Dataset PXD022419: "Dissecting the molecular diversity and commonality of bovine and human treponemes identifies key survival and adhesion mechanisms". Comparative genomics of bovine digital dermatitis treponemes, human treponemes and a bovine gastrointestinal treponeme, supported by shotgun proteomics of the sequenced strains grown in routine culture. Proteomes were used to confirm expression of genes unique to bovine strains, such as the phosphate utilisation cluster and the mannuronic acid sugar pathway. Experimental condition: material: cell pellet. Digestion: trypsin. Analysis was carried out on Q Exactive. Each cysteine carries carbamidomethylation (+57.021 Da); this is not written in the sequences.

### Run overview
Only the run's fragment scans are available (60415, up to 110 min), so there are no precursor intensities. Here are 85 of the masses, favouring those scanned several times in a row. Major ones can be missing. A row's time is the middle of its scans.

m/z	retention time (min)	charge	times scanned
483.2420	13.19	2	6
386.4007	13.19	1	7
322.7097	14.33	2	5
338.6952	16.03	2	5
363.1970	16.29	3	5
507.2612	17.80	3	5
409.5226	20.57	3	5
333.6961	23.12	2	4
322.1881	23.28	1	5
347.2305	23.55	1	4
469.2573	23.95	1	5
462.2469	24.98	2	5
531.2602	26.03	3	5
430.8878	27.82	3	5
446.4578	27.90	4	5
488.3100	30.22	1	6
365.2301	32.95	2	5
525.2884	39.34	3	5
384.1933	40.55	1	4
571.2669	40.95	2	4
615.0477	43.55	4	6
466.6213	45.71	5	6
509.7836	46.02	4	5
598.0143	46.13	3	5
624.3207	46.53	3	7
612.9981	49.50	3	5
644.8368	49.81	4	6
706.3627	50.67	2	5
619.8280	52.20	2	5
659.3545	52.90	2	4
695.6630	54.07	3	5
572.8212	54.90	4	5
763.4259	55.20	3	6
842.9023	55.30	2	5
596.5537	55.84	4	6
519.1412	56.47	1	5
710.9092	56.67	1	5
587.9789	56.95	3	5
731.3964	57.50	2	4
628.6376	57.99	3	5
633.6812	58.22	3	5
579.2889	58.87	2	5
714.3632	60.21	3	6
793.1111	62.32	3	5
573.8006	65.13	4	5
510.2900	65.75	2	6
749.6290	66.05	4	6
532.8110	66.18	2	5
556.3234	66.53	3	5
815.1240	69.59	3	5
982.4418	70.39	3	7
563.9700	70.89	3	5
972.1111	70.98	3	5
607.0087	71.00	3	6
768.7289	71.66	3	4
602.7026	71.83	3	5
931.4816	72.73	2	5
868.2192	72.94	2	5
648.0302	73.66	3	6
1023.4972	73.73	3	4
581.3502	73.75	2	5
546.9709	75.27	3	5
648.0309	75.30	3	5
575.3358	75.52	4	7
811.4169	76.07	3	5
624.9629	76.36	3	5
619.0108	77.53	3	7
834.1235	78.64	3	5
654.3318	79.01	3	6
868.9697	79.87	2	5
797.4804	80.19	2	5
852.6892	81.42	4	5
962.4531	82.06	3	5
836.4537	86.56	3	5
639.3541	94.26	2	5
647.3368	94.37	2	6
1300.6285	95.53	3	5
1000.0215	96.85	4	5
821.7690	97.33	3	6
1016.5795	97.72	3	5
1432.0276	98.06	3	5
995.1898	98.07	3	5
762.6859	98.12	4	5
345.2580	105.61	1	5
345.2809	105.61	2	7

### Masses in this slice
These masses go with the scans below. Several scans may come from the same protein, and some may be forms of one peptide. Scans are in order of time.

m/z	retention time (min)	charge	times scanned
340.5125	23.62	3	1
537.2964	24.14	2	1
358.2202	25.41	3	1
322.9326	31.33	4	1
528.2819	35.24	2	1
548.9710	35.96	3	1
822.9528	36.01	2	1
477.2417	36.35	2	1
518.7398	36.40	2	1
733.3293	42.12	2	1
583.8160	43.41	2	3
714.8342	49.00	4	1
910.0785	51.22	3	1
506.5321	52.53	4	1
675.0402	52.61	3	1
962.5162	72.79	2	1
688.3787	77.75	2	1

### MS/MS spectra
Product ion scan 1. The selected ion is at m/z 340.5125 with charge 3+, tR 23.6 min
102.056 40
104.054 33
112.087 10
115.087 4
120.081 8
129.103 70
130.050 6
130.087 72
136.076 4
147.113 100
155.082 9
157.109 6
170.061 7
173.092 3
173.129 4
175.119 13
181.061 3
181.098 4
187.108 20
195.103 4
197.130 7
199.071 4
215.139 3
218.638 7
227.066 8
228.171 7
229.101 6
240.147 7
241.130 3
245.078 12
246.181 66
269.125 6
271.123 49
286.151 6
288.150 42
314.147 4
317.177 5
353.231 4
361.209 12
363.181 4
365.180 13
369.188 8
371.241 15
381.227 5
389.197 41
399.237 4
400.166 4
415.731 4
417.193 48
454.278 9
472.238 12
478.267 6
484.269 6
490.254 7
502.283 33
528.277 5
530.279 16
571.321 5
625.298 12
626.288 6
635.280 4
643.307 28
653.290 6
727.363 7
Proposed sequence: MRELEDVK - firm, 99%
Protein: Butyryl-CoA:acetate CoA-transferase (FUT82_13555, A0AAE6IVX4, Treponema phagedenis)
Labelled peaks:
* 147.113 = y1
* 130.087 = y1-NH3
* 129.103 = y1-H2O
* 246.181 = y2
* 271.123 = b2-NH3
* 417.193 = b3
* 288.150 = b2
* 389.197 = a3
* 102.056 = imm E
* 502.283 = a4
* 104.054 = imm M
* 530.279 = b4
* 245.078 = ED internal
* 361.209 = y3
* 472.238 = y4-H2O
* 112.087 = imm R-NH3
* 227.066 = ED-H2O internal
* 490.254 = y4
* 228.171 = y2-H2O
* 286.151 = RE internal
* 381.227 = REL-H2O internal
* 528.277 = RELE internal
* 400.166 = b3-NH3
* 399.237 = REL internal

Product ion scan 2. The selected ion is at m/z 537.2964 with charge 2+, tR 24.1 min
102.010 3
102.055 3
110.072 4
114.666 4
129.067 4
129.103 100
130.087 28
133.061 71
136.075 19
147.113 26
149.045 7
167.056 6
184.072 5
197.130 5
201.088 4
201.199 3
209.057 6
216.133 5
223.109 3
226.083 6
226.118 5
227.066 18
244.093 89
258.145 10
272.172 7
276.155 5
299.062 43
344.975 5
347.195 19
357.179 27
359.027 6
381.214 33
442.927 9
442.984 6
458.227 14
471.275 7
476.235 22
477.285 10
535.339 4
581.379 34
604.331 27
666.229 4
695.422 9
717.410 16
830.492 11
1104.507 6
Proposed sequence: DQLIKEAEK - firm, 99%
Protein: Butyryl-CoA:acetate CoA-transferase (FUT82_13555, A0AAE6IVX4, Treponema phagedenis)
Labelled peaks:
* 129.103 = y1-H2O
* 244.093 = b2
* 130.087 = y1-NH3
* 357.179 = b3
* 604.331 = y5
* 147.113 = y1
* 476.235 = y4
* 347.195 = y3
* 227.066 = b2-NH3
* 717.410 = y6
* 458.227 = y4-H2O
* 830.492 = y7
* 258.145 = y2-H2O
* 471.275 = y8-NH3++
* 226.083 = b2-H2O
* 276.155 = y2
* 201.088 = EA internal
* 102.055 = imm E

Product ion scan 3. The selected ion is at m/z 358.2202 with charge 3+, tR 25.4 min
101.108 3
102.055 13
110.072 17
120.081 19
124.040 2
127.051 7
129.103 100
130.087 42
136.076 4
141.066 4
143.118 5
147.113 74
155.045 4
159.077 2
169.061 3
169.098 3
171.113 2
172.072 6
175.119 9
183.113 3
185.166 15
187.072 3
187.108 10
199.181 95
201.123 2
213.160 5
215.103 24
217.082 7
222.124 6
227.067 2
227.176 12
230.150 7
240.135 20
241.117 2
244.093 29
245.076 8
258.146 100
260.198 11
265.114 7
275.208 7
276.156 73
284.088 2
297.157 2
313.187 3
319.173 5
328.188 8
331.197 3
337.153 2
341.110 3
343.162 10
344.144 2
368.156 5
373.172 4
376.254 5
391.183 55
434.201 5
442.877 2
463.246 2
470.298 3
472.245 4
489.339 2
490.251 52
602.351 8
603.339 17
Proposed sequence: unidentified

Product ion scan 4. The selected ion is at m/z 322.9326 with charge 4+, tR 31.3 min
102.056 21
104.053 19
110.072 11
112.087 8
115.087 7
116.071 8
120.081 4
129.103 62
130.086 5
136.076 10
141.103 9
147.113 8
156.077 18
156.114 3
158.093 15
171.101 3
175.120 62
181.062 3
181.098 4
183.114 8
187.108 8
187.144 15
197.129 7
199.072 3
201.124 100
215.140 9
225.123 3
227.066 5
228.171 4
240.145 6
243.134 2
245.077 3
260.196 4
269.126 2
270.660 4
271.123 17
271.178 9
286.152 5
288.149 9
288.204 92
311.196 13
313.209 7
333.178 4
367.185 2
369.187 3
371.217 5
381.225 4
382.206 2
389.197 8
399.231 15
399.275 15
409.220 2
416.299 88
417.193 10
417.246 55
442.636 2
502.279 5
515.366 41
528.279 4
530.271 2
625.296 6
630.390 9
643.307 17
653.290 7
Relative to scan 1, this peptide measures about 269.19 Da heavier. The peaks in common include scan 1's b2, b3 and b4. Shifted by that mass: that scan's y1 to 416.299 (y3 here), y2 to 515.366 (y4 here), y3 to 630.390 (y5 here).
Proposed sequence: MRELEDVKIR - firm, 99%
Protein: Butyryl-CoA:acetate CoA-transferase (FUT82_13555, A0AAE6IVX4, Treponema phagedenis)
Labelled peaks:
* 288.204 = y2
* 416.299 = y3
* 175.120 = y1
* 515.366 = y4
* 102.056 = imm E
* 104.053 = imm M
* 271.123 = b2-NH3
* 158.093 = y1-NH3
* 399.275 = y3-NH3
* 417.193 = b3
* 271.178 = y2-NH3
* 215.140 = EL-CO internal
* 630.390 = y5
* 288.149 = b2
* 112.087 = imm R-NH3
* 389.197 = a3
* 227.066 = ED-H2O internal
* 286.152 = RE internal
* 371.217 = y6-H2O++
* 502.279 = a4
* 528.279 = RELE internal
* 228.171 = VK internal
* 225.123 = EL-H2O internal
* 245.077 = ED internal
* 243.134 = EL internal
* 530.271 = b4

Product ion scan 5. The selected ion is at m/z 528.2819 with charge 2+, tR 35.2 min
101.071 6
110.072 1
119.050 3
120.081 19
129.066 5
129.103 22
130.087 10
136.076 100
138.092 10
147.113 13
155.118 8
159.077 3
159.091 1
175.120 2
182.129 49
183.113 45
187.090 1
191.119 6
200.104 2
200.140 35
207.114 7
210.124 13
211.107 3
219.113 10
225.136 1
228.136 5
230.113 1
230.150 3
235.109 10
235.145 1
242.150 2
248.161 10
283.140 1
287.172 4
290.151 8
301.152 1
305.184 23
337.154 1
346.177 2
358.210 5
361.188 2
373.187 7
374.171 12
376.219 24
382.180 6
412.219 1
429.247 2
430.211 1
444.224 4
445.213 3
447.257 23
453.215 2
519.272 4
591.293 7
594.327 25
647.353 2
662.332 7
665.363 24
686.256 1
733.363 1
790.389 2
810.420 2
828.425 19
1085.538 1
Proposed sequence: QVYAFAAGTK - firm, 99%
Protein: Butyryl-CoA:acetate CoA-transferase (FUT82_13555, A0AAE6IVX4, Treponema phagedenis)
Labelled peaks:
* 136.076 = imm Y
* 200.140 = a2
* 594.327 = y6
* 376.219 = y4
* 665.363 = y7
* 305.184 = y3
* 447.257 = y5
* 129.103 = y1-H2O
* 120.081 = imm F
* 828.425 = y8
* 210.124 = b2-H2O
* 147.113 = y1
* 374.171 = b3-NH3
* 130.087 = y1-NH3
* 248.161 = y2
* 219.113 = AF internal
* 235.109 = YA internal
* 290.151 = AFA internal
* 373.187 = b3-H2O
* 207.114 = YA-CO internal
* 591.293 = b5-H2O
* 662.332 = b6-H2O
* 101.071 = a1
* 382.180 = YAF internal
* 191.119 = AF-CO internal
* 228.136 = b2
* 358.210 = y4-H2O
* 129.066 = AG internal
* 444.224 = b4-H2O
* 287.172 = y3-H2O
* 519.272 = precursor-H2O++
* 445.213 = b4-NH3
* 159.077 = GT internal
* 211.107 = b2-NH3
* 230.150 = y2-H2O
* 810.420 = y8-H2O
* 647.353 = y7-H2O
* 429.247 = y5-H2O
* 453.215 = YAFA internal
* 361.188 = AFAA internal
* 200.104 = AAG internal
* 790.389 = b8-H2O
* 301.152 = AAGT internal
* 733.363 = b7-H2O
* 230.113 = AGT internal

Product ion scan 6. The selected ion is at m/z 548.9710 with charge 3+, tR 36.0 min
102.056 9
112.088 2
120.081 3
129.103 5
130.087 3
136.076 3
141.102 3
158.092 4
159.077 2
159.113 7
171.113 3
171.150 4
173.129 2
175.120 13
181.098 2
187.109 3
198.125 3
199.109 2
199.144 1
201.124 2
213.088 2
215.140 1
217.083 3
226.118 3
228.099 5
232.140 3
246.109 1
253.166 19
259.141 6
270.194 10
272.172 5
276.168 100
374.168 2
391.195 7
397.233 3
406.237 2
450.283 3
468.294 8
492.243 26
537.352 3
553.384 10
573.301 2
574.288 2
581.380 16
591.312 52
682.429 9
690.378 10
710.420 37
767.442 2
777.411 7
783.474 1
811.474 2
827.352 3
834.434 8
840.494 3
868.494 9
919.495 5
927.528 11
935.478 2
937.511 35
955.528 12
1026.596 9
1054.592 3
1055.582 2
Proposed sequence: IRPTLETGSVVTDTR - firm, 99%
Protein: Butyryl-CoA:acetate CoA-transferase (FUT82_13555, A0AAE6IVX4, Treponema phagedenis)
Labelled peaks:
* 276.168 = y2
* 591.312 = y5
* 710.420 = b6
* 937.511 = b9-H2O
* 492.243 = y4
* 253.166 = b2-NH3
* 581.380 = b5
* 175.120 = y1
* 955.528 = b9
* 927.528 = a9
* 553.384 = a5
* 690.378 = y6
* 270.194 = b2
* 868.494 = b8
* 682.429 = a6
* 1026.596 = a10
* 102.056 = imm E
* 468.294 = b4
* 834.434 = y8
* 777.411 = y7
* 159.113 = SV-CO internal
* 391.195 = y3
* 259.141 = y2-NH3
* 228.099 = TGS-H2O internal
* 171.150 = VV-CO internal
* 158.092 = y1-NH3
* 1054.592 = b10
* 397.233 = b7-H2O++
* 187.109 = SV internal
* 217.083 = TD internal
* 171.113 = PT-CO internal
* 840.494 = a8
* 450.283 = b4-H2O
* 199.109 = PT internal
* 374.168 = y3-NH3
* 574.288 = y5-NH3
* 181.098 = PT-H2O internal
* 935.478 = y9
* 159.077 = TG internal
* 112.088 = imm R-NH3
* 173.129 = VT-CO internal
* 201.124 = VT internal
* 811.474 = b7
* 573.301 = y5-H2O
* 406.237 = b7++
* 215.140 = TL internal
* 783.474 = a7
* 199.144 = VV internal
* 246.109 = TGS internal

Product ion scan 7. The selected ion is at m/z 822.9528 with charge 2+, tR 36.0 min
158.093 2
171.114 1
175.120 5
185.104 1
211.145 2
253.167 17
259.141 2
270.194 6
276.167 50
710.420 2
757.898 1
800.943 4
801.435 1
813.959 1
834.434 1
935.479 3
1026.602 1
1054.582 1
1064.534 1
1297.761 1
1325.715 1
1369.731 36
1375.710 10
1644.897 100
Same neutral mass as scan 6, in a different charge state and at about the same time. Shared peaks include scan 6's b2, b6, b10, y1, y2, y8 and y9.
Proposed sequence: IRPTLETGSVVTDTR - firm, 99%
Protein: Butyryl-CoA:acetate CoA-transferase (FUT82_13555, A0AAE6IVX4, Treponema phagedenis)
Labelled peaks:
* 1644.897 = precursor
* 276.167 = y2
* 1369.731 = b13
* 253.167 = b2-NH3
* 1375.710 = y13
* 270.194 = b2
* 175.120 = y1
* 935.479 = y9
* 259.141 = y2-NH3
* 158.093 = y1-NH3
* 710.420 = b6
* 1064.534 = y10
* 834.434 = y8
* 1026.602 = a10
* 757.898 = y14-NH3++
* 813.959 = precursor-H2O++
* 1054.582 = b10

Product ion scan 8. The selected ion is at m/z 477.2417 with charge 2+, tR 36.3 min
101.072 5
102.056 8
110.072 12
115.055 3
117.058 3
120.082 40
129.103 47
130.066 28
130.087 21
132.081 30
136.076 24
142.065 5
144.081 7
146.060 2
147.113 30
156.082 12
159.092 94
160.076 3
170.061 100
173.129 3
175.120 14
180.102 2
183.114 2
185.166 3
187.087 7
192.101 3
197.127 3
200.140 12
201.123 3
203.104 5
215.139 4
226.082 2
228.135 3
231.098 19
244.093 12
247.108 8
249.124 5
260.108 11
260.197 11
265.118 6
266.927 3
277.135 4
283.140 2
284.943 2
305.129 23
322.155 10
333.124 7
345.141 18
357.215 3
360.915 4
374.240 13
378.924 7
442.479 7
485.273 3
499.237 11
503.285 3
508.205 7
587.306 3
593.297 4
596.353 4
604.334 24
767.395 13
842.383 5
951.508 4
Proposed sequence: WYTENIK - firm, 99%
Protein: Butyryl-CoA:acetate CoA-transferase (FUT82_13555, A0AAE6IVX4, Treponema phagedenis)
Labelled peaks:
* 159.092 = imm W
* 129.103 = y1-H2O
* 147.113 = y1
* 136.076 = imm Y
* 604.334 = y5
* 130.087 = y1-NH3
* 345.141 = TEN internal
* 767.395 = y6
* 374.240 = y3
* 260.197 = y2
* 322.155 = a2
* 102.056 = imm E
* 508.205 = YTEN internal
* 485.273 = y4-H2O
* 357.215 = y3-NH3
* 587.306 = y5-NH3
* 503.285 = y4

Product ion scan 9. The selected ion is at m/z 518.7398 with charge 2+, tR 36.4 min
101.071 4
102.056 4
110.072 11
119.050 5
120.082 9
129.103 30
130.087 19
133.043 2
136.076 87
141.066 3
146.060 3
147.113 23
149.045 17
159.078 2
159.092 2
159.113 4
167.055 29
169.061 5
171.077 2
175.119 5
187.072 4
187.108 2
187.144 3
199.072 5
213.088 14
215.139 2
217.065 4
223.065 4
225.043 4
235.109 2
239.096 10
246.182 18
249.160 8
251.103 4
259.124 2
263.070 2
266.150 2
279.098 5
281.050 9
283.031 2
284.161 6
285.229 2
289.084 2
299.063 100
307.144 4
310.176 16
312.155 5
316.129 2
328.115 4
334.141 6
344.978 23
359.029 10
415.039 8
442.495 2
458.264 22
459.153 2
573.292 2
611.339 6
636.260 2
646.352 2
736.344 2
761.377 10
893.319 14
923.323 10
Proposed sequence: M(ox)DYSTLYK - good, 95%
Protein: Butyryl-CoA:acetate CoA-transferase (FUT82_13555, A0AAE6IVX4, Treponema phagedenis)
Labelled peaks:
* 136.076 = imm Y
* 129.103 = y1-H2O
* 147.113 = y1
* 130.087 = y1-NH3
* 310.176 = y2
* 611.339 = y5
* 199.072 = b2-CH4SO
* 263.070 = b2

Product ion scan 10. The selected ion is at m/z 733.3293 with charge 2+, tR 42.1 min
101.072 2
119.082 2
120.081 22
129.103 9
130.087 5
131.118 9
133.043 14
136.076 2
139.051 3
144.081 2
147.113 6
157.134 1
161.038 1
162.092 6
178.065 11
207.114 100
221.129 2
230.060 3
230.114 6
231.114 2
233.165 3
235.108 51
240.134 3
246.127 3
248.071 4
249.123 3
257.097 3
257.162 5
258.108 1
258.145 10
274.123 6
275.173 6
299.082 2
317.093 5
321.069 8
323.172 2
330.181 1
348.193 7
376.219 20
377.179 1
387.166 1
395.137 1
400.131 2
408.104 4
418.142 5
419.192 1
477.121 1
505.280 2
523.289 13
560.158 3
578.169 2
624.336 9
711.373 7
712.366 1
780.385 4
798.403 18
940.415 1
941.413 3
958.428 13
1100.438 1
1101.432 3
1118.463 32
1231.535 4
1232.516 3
Proposed sequence: SFICCSSTFTQK - firm, 99%
Protein: Butyryl-CoA:acetate CoA-transferase (FUT82_13555, A0AAE6IVX4, Treponema phagedenis)
Labelled peaks:
* 207.114 = a2
* 235.108 = b2
* 1118.463 = y9
* 120.081 = imm F
* 376.219 = y3
* 798.403 = y7
* 133.043 = imm C(cam)
* 958.428 = y8
* 523.289 = y4
* 258.145 = y2-NH3
* 624.336 = y5
* 129.103 = y1-H2O
* 321.069 = CC internal
* 711.373 = y6
* 348.193 = b3
* 147.113 = y1
* 230.114 = TQ internal
* 274.123 = IC internal
* 275.173 = y2
* 130.087 = y1-NH3
* 257.162 = y2-H2O
* 408.104 = CCS internal
* 780.385 = y7-H2O
* 248.071 = CS internal
* 249.123 = TF internal
* 1101.432 = y9-NH3
* 941.413 = y8-NH3
* 246.127 = IC-CO internal
* 230.060 = CS-H2O internal
* 101.072 = imm Q
* 221.129 = TF-CO internal
* 505.280 = y4-H2O
* 231.114 = TF-H2O internal
* 330.181 = b3-H2O
* 940.415 = y8-H2O

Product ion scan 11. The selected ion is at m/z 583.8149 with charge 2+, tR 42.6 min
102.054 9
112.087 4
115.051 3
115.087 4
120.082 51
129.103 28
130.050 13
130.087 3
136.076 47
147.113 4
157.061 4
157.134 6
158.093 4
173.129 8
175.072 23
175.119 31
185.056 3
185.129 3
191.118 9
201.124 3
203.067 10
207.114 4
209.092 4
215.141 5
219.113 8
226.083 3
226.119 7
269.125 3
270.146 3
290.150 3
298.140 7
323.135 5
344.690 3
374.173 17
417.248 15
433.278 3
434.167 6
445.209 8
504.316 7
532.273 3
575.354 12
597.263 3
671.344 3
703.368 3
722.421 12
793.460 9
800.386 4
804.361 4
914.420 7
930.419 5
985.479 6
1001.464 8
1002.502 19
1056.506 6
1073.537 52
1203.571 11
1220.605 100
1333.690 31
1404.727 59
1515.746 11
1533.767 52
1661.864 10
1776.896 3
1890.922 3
Proposed sequence: (pyro)-QVYAFAAGTKK - firm, 99%
Protein: Butyryl-CoA:acetate CoA-transferase (FUT82_13555, A0AAE6IVX4, Treponema phagedenis)
Labelled peaks:
* 120.082 = imm F
* 136.076 = imm Y
* 129.103 = y1-H2O
* 1002.502 = b10-H2O
* 374.173 = b3
* 722.421 = y7
* 575.354 = y6
* 793.460 = y8
* 445.209 = b4
* 504.316 = y5
* 147.113 = y1
* 130.087 = y1-NH3
* 290.150 = AFA internal
* 433.278 = y4
Likely also present: DSLENNKEAIFAANERDIER [z=4] - y1 175.119, b2 203.067, y3 417.248, y4 532.273, b8 930.419, y9 1073.537, y10 1220.605, y11 1333.690, y12 1404.727, y13 1533.767, y14 1661.864

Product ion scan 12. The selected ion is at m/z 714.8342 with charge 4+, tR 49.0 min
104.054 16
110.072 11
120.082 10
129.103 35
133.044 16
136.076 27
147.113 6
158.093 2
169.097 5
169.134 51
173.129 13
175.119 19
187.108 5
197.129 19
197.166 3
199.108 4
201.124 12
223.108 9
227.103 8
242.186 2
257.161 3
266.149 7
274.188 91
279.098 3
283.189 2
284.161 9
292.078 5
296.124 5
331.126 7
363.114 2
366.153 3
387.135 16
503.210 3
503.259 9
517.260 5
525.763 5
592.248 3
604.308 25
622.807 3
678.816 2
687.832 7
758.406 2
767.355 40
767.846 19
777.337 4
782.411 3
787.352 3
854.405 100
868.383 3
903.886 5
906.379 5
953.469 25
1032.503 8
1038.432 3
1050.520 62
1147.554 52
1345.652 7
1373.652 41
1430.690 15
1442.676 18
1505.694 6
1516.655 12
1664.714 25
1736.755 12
Proposed sequence: KLYDYVHNNPECMAAPVSYTNDVR - firm, 99%
Protein: Butyryl-CoA:acetate CoA-transferase (FUT82_13555, A0AAE6IVX4, Treponema phagedenis)
Labelled peaks:
* 854.405 = y7
* 274.188 = y2
* 1050.520 = y9
* 1147.554 = b9
* 169.134 = PV-CO internal
* 1373.652 = b11
* 136.076 = imm Y
* 953.469 = y8
* 1664.714 = b13
* 604.308 = y5
* 175.119 = y1
* 197.129 = PV internal
* 133.044 = imm C(cam)
* 387.135 = PEC internal
* 104.054 = imm M
* 1516.655 = b12-NH3
* 110.072 = imm H
* 284.161 = PVS internal
* 503.259 = y4
* 227.103 = PE internal
* 1032.503 = y9-H2O
* 1345.652 = a11
* 266.149 = PVS-H2O internal
* 331.126 = TND internal
* 292.078 = CM internal
* 525.763 = y9++
* 517.260 = b8++
* 169.097 = AP internal
* 187.108 = VS internal
* 199.108 = PE-CO internal
* 257.161 = y2-NH3
* 868.383 = b14++
* 279.098 = YD internal
* 366.153 = HNN internal
* 622.807 = b10++
* 782.411 = b6
* 678.816 = b11-NH3++
* 158.093 = y1-NH3
* 242.186 = b2
* 363.114 = CMA internal

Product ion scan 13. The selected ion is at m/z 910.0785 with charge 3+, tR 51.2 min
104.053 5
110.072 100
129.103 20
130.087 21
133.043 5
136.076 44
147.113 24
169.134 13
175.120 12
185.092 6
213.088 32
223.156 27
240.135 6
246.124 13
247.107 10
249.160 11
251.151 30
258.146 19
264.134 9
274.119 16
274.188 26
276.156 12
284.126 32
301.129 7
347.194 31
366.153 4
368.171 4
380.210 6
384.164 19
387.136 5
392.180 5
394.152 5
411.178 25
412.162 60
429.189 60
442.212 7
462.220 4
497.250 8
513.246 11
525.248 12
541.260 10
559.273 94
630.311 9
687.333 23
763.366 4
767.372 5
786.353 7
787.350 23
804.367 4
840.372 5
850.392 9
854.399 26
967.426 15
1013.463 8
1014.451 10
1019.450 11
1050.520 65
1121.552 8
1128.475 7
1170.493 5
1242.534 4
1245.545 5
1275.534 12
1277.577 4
Against scan 12, this peptide measures about 128.09 Da lighter. The peaks in common include scan 12's y1, y2, y7 and y9. Shifted by that mass: that scan's b9 to 1019.450 (b8 here), b11 to 1245.545 (b10 here).
Proposed sequence: LYDYVHNNPECMAAPVSYTNDVR - good, 90%
Protein: Butyryl-CoA:acetate CoA-transferase (FUT82_13555, A0AAE6IVX4, Treponema phagedenis)
Labelled peaks:
* 110.072 = imm H
* 1050.520 = y9
* 136.076 = imm Y
* 274.188 = y2
* 854.399 = y7
* 175.120 = y1
* 1019.450 = b8
* 249.160 = a2
* 1121.552 = y10
* 240.135 = AAP internal
* 104.053 = imm M
* 133.043 = imm C(cam)
* 1170.493 = b20++
* 392.180 = b3
* 1245.545 = b10
* 767.372 = y6
* 366.153 = HNN internal
* 1277.577 = b22++
Likely also present: QYHLFDYYGAPDAEK [z=2] - y1 147.113, y2 276.156, y3 347.194, b3 429.189, y4 462.220, y5 559.273, y6 630.311, y7 687.333, b6 804.367, y8 850.392, b7 967.426, y10 1128.475

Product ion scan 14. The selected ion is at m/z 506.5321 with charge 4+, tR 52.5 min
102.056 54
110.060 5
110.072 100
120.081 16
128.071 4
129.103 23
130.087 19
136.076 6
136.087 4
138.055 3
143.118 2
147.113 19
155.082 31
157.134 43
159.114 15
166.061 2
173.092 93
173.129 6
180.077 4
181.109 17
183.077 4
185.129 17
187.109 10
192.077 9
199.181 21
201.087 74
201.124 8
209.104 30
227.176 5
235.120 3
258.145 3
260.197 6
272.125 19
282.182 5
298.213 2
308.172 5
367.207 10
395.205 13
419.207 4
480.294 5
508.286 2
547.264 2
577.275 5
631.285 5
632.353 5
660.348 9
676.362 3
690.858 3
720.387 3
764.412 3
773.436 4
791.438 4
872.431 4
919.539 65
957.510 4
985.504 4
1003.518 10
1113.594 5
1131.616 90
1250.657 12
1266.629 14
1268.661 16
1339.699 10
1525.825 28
Proposed sequence: AEALISVAHPDFRDQLIK - firm, 99%
Protein: Butyryl-CoA:acetate CoA-transferase (FUT82_13555, A0AAE6IVX4, Treponema phagedenis)
Labelled peaks:
* 110.072 = imm H
* 173.092 = a2
* 1131.616 = y9
* 201.087 = b2
* 919.539 = y7
* 102.056 = imm E
* 157.134 = AL-CO internal
* 209.104 = AH internal
* 1525.825 = y13
* 129.103 = y1-H2O
* 199.181 = LI-CO internal
* 130.087 = y1-NH3
* 272.125 = b3
* 147.113 = y1
* 185.129 = AL internal
* 181.109 = AH-CO internal
* 120.081 = imm F
* 159.114 = SV-CO internal
* 395.205 = SVAH internal
* 1250.657 = y10-H2O
* 1339.699 = y11
* 187.109 = SV internal
* 201.124 = IS internal
* 173.129 = IS-CO internal
* 260.197 = y2
* 308.172 = VAH internal
* 227.176 = LI internal
* 631.285 = PDFRD internal
* 183.077 = b2-H2O
* 419.207 = DFR internal
* 258.145 = SVA internal
* 235.120 = HP internal
* 547.264 = FRDQ internal
* 298.213 = ALI internal

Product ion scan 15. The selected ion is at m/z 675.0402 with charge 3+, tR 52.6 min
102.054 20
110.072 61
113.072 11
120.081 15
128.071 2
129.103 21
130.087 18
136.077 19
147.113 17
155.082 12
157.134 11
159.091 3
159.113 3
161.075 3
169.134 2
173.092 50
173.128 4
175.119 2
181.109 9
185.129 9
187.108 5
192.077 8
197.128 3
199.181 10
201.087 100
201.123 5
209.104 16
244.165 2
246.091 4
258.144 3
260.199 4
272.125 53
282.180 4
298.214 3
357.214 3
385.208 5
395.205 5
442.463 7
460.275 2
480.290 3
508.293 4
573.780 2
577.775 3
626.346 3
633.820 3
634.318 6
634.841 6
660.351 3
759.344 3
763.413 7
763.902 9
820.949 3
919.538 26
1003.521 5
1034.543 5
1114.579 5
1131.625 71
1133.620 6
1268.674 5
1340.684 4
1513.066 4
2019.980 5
Same neutral mass as scan 14, at another charge and at about the same time. Recurring here: scan 14's b2, b3, y1, y2, y7 and y9.
Proposed sequence: AEALISVAHPDFRDQLIK - firm, 99%
Protein: Butyryl-CoA:acetate CoA-transferase (FUT82_13555, A0AAE6IVX4, Treponema phagedenis)
Labelled peaks:
* 201.087 = b2
* 1131.625 = y9
* 110.072 = imm H
* 272.125 = b3
* 173.092 = a2
* 919.538 = y7
* 129.103 = y1-H2O
* 102.054 = imm E
* 130.087 = y1-NH3
* 147.113 = y1
* 209.104 = AH internal
* 120.081 = imm F
* 157.134 = AL-CO internal
* 185.129 = AL internal
* 181.109 = AH-CO internal
* 763.413 = y13++
* 634.841 = y10++
* 385.208 = b4
* 395.205 = SVAH internal
* 1114.579 = y9-NH3
* 1268.674 = y10
* 187.108 = SV internal
* 201.123 = IS internal
* 260.199 = y2
* 173.128 = IS-CO internal
* 258.144 = SVA internal
* 480.290 = b5-H2O
* 759.344 = PDFRDQ internal
* 159.113 = SV-CO internal
* 357.214 = a4
* 298.214 = ALI internal
* 460.275 = y7++

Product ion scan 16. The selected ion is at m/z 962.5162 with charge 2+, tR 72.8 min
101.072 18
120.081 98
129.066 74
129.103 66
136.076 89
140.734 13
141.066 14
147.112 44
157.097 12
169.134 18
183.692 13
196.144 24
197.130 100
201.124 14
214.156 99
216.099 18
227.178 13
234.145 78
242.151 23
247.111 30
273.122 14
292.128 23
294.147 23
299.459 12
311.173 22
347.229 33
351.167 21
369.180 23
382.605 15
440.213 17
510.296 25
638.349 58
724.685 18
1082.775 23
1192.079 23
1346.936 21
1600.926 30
Proposed sequence: QISGAGGQLDFVLGAYLSK - good, 90%
Protein: Butyryl-CoA:acetate CoA-transferase (FUT82_13555, A0AAE6IVX4, Treponema phagedenis)
Labelled peaks:
* 214.156 = a2
* 120.081 = imm F
* 136.076 = imm Y
* 234.145 = y2
* 129.066 = GA internal
* 129.103 = y1-H2O
* 638.349 = y6
* 147.112 = y1
* 347.229 = y3
* 510.296 = y4
* 242.151 = b2
* 369.180 = b4-NH3
* 292.128 = GAY internal
* 311.173 = b3-H2O
* 101.072 = a1
* 216.099 = SGA internal
* 440.213 = b5-NH3
* 201.124 = IS internal

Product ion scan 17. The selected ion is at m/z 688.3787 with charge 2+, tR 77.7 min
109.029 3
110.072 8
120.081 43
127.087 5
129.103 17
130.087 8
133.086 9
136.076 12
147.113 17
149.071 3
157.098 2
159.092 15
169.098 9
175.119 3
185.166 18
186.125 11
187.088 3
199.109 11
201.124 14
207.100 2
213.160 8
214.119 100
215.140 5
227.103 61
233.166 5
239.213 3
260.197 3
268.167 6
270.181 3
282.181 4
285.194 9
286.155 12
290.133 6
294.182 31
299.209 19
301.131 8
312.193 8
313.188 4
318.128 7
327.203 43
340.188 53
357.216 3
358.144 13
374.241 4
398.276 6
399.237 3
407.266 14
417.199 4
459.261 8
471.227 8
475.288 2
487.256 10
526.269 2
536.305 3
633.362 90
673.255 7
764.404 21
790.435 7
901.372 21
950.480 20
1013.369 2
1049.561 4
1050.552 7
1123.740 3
Proposed sequence: GGVLVWMPEIFK - firm, 99%
Protein: Butyryl-CoA:acetate CoA-transferase (FUT82_13555, A0AAE6IVX4, Treponema phagedenis)
Labelled peaks:
* 214.119 = b3
* 633.362 = y5
* 227.103 = PE internal
* 340.188 = PEI internal
* 327.203 = b4
* 120.081 = imm F
* 294.182 = y2
* 764.404 = y6
* 950.480 = y7
* 299.209 = a4
* 185.166 = VL-CO internal
* 129.103 = y1-H2O
* 147.113 = y1
* 159.092 = imm W
* 407.266 = y3
* 358.144 = MPE internal
* 286.155 = VW internal
* 186.125 = a3
* 199.109 = PE-CO internal
* 487.256 = PEIF internal
* 130.087 = y1-NH3
* 471.227 = MPEI internal
* 213.160 = VL internal
* 318.128 = WM internal
* 290.133 = WM-CO internal
* 417.199 = VWM internal
* 1049.561 = y8
* 270.181 = GVL internal
* 536.305 = y4
* 157.098 = GV internal
Likely also present: HYQEDLDFLLSDLTNLK [z=3] - y2 260.197, b2 301.131, y3 374.241, y4 475.288, b5 673.255, y7 790.435, b7 901.372

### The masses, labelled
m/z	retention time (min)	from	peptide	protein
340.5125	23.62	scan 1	MRELEDVK	Butyryl-CoA:acetate CoA-transferase (A0AAE6IVX4)
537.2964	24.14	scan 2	DQLIKEAEK	Butyryl-CoA:acetate CoA-transferase (A0AAE6IVX4)
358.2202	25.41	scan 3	unlabelled	-
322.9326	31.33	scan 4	MRELEDVKIR	Butyryl-CoA:acetate CoA-transferase (A0AAE6IVX4)
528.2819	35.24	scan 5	QVYAFAAGTK	Butyryl-CoA:acetate CoA-transferase (A0AAE6IVX4)
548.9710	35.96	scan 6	IRPTLETGSVVTDTR	Butyryl-CoA:acetate CoA-transferase (A0AAE6IVX4)
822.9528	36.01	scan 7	IRPTLETGSVVTDTR	Butyryl-CoA:acetate CoA-transferase (A0AAE6IVX4)
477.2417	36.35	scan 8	WYTENIK	Butyryl-CoA:acetate CoA-transferase (A0AAE6IVX4)
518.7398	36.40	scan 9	M(ox)DYSTLYK	Butyryl-CoA:acetate CoA-transferase (A0AAE6IVX4)
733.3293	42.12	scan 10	SFICCSSTFTQK	Butyryl-CoA:acetate CoA-transferase (A0AAE6IVX4)
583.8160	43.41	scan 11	(pyro)-QVYAFAAGTKK	Butyryl-CoA:acetate CoA-transferase (A0AAE6IVX4)
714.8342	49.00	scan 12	KLYDYVHNNPECMAAPVSYTNDVR	Butyryl-CoA:acetate CoA-transferase (A0AAE6IVX4)
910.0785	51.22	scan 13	LYDYVHNNPECMAAPVSYTNDVR	Butyryl-CoA:acetate CoA-transferase (A0AAE6IVX4)
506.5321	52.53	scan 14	AEALISVAHPDFRDQLIK	Butyryl-CoA:acetate CoA-transferase (A0AAE6IVX4)
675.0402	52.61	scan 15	AEALISVAHPDFRDQLIK	Butyryl-CoA:acetate CoA-transferase (A0AAE6IVX4)
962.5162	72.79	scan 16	QISGAGGQLDFVLGAYLSK	Butyryl-CoA:acetate CoA-transferase (A0AAE6IVX4)
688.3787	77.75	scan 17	GGVLVWMPEIFK	Butyryl-CoA:acetate CoA-transferase (A0AAE6IVX4)

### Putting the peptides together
- Scans 1, 2, 4, 5, 6, 7, 8, 9, 10, 11, 12, 13, 14, 15, 16 and 17: 14 peptides of Butyryl-CoA:acetate CoA-transferase (FUT82_13555, A0AAE6IVX4, Treponema phagedenis). These scans cover residues 1-8, 47-68, 109-115, 272-305, 337-355, 359-370, 378-392 and 416-437 of its 447 residues.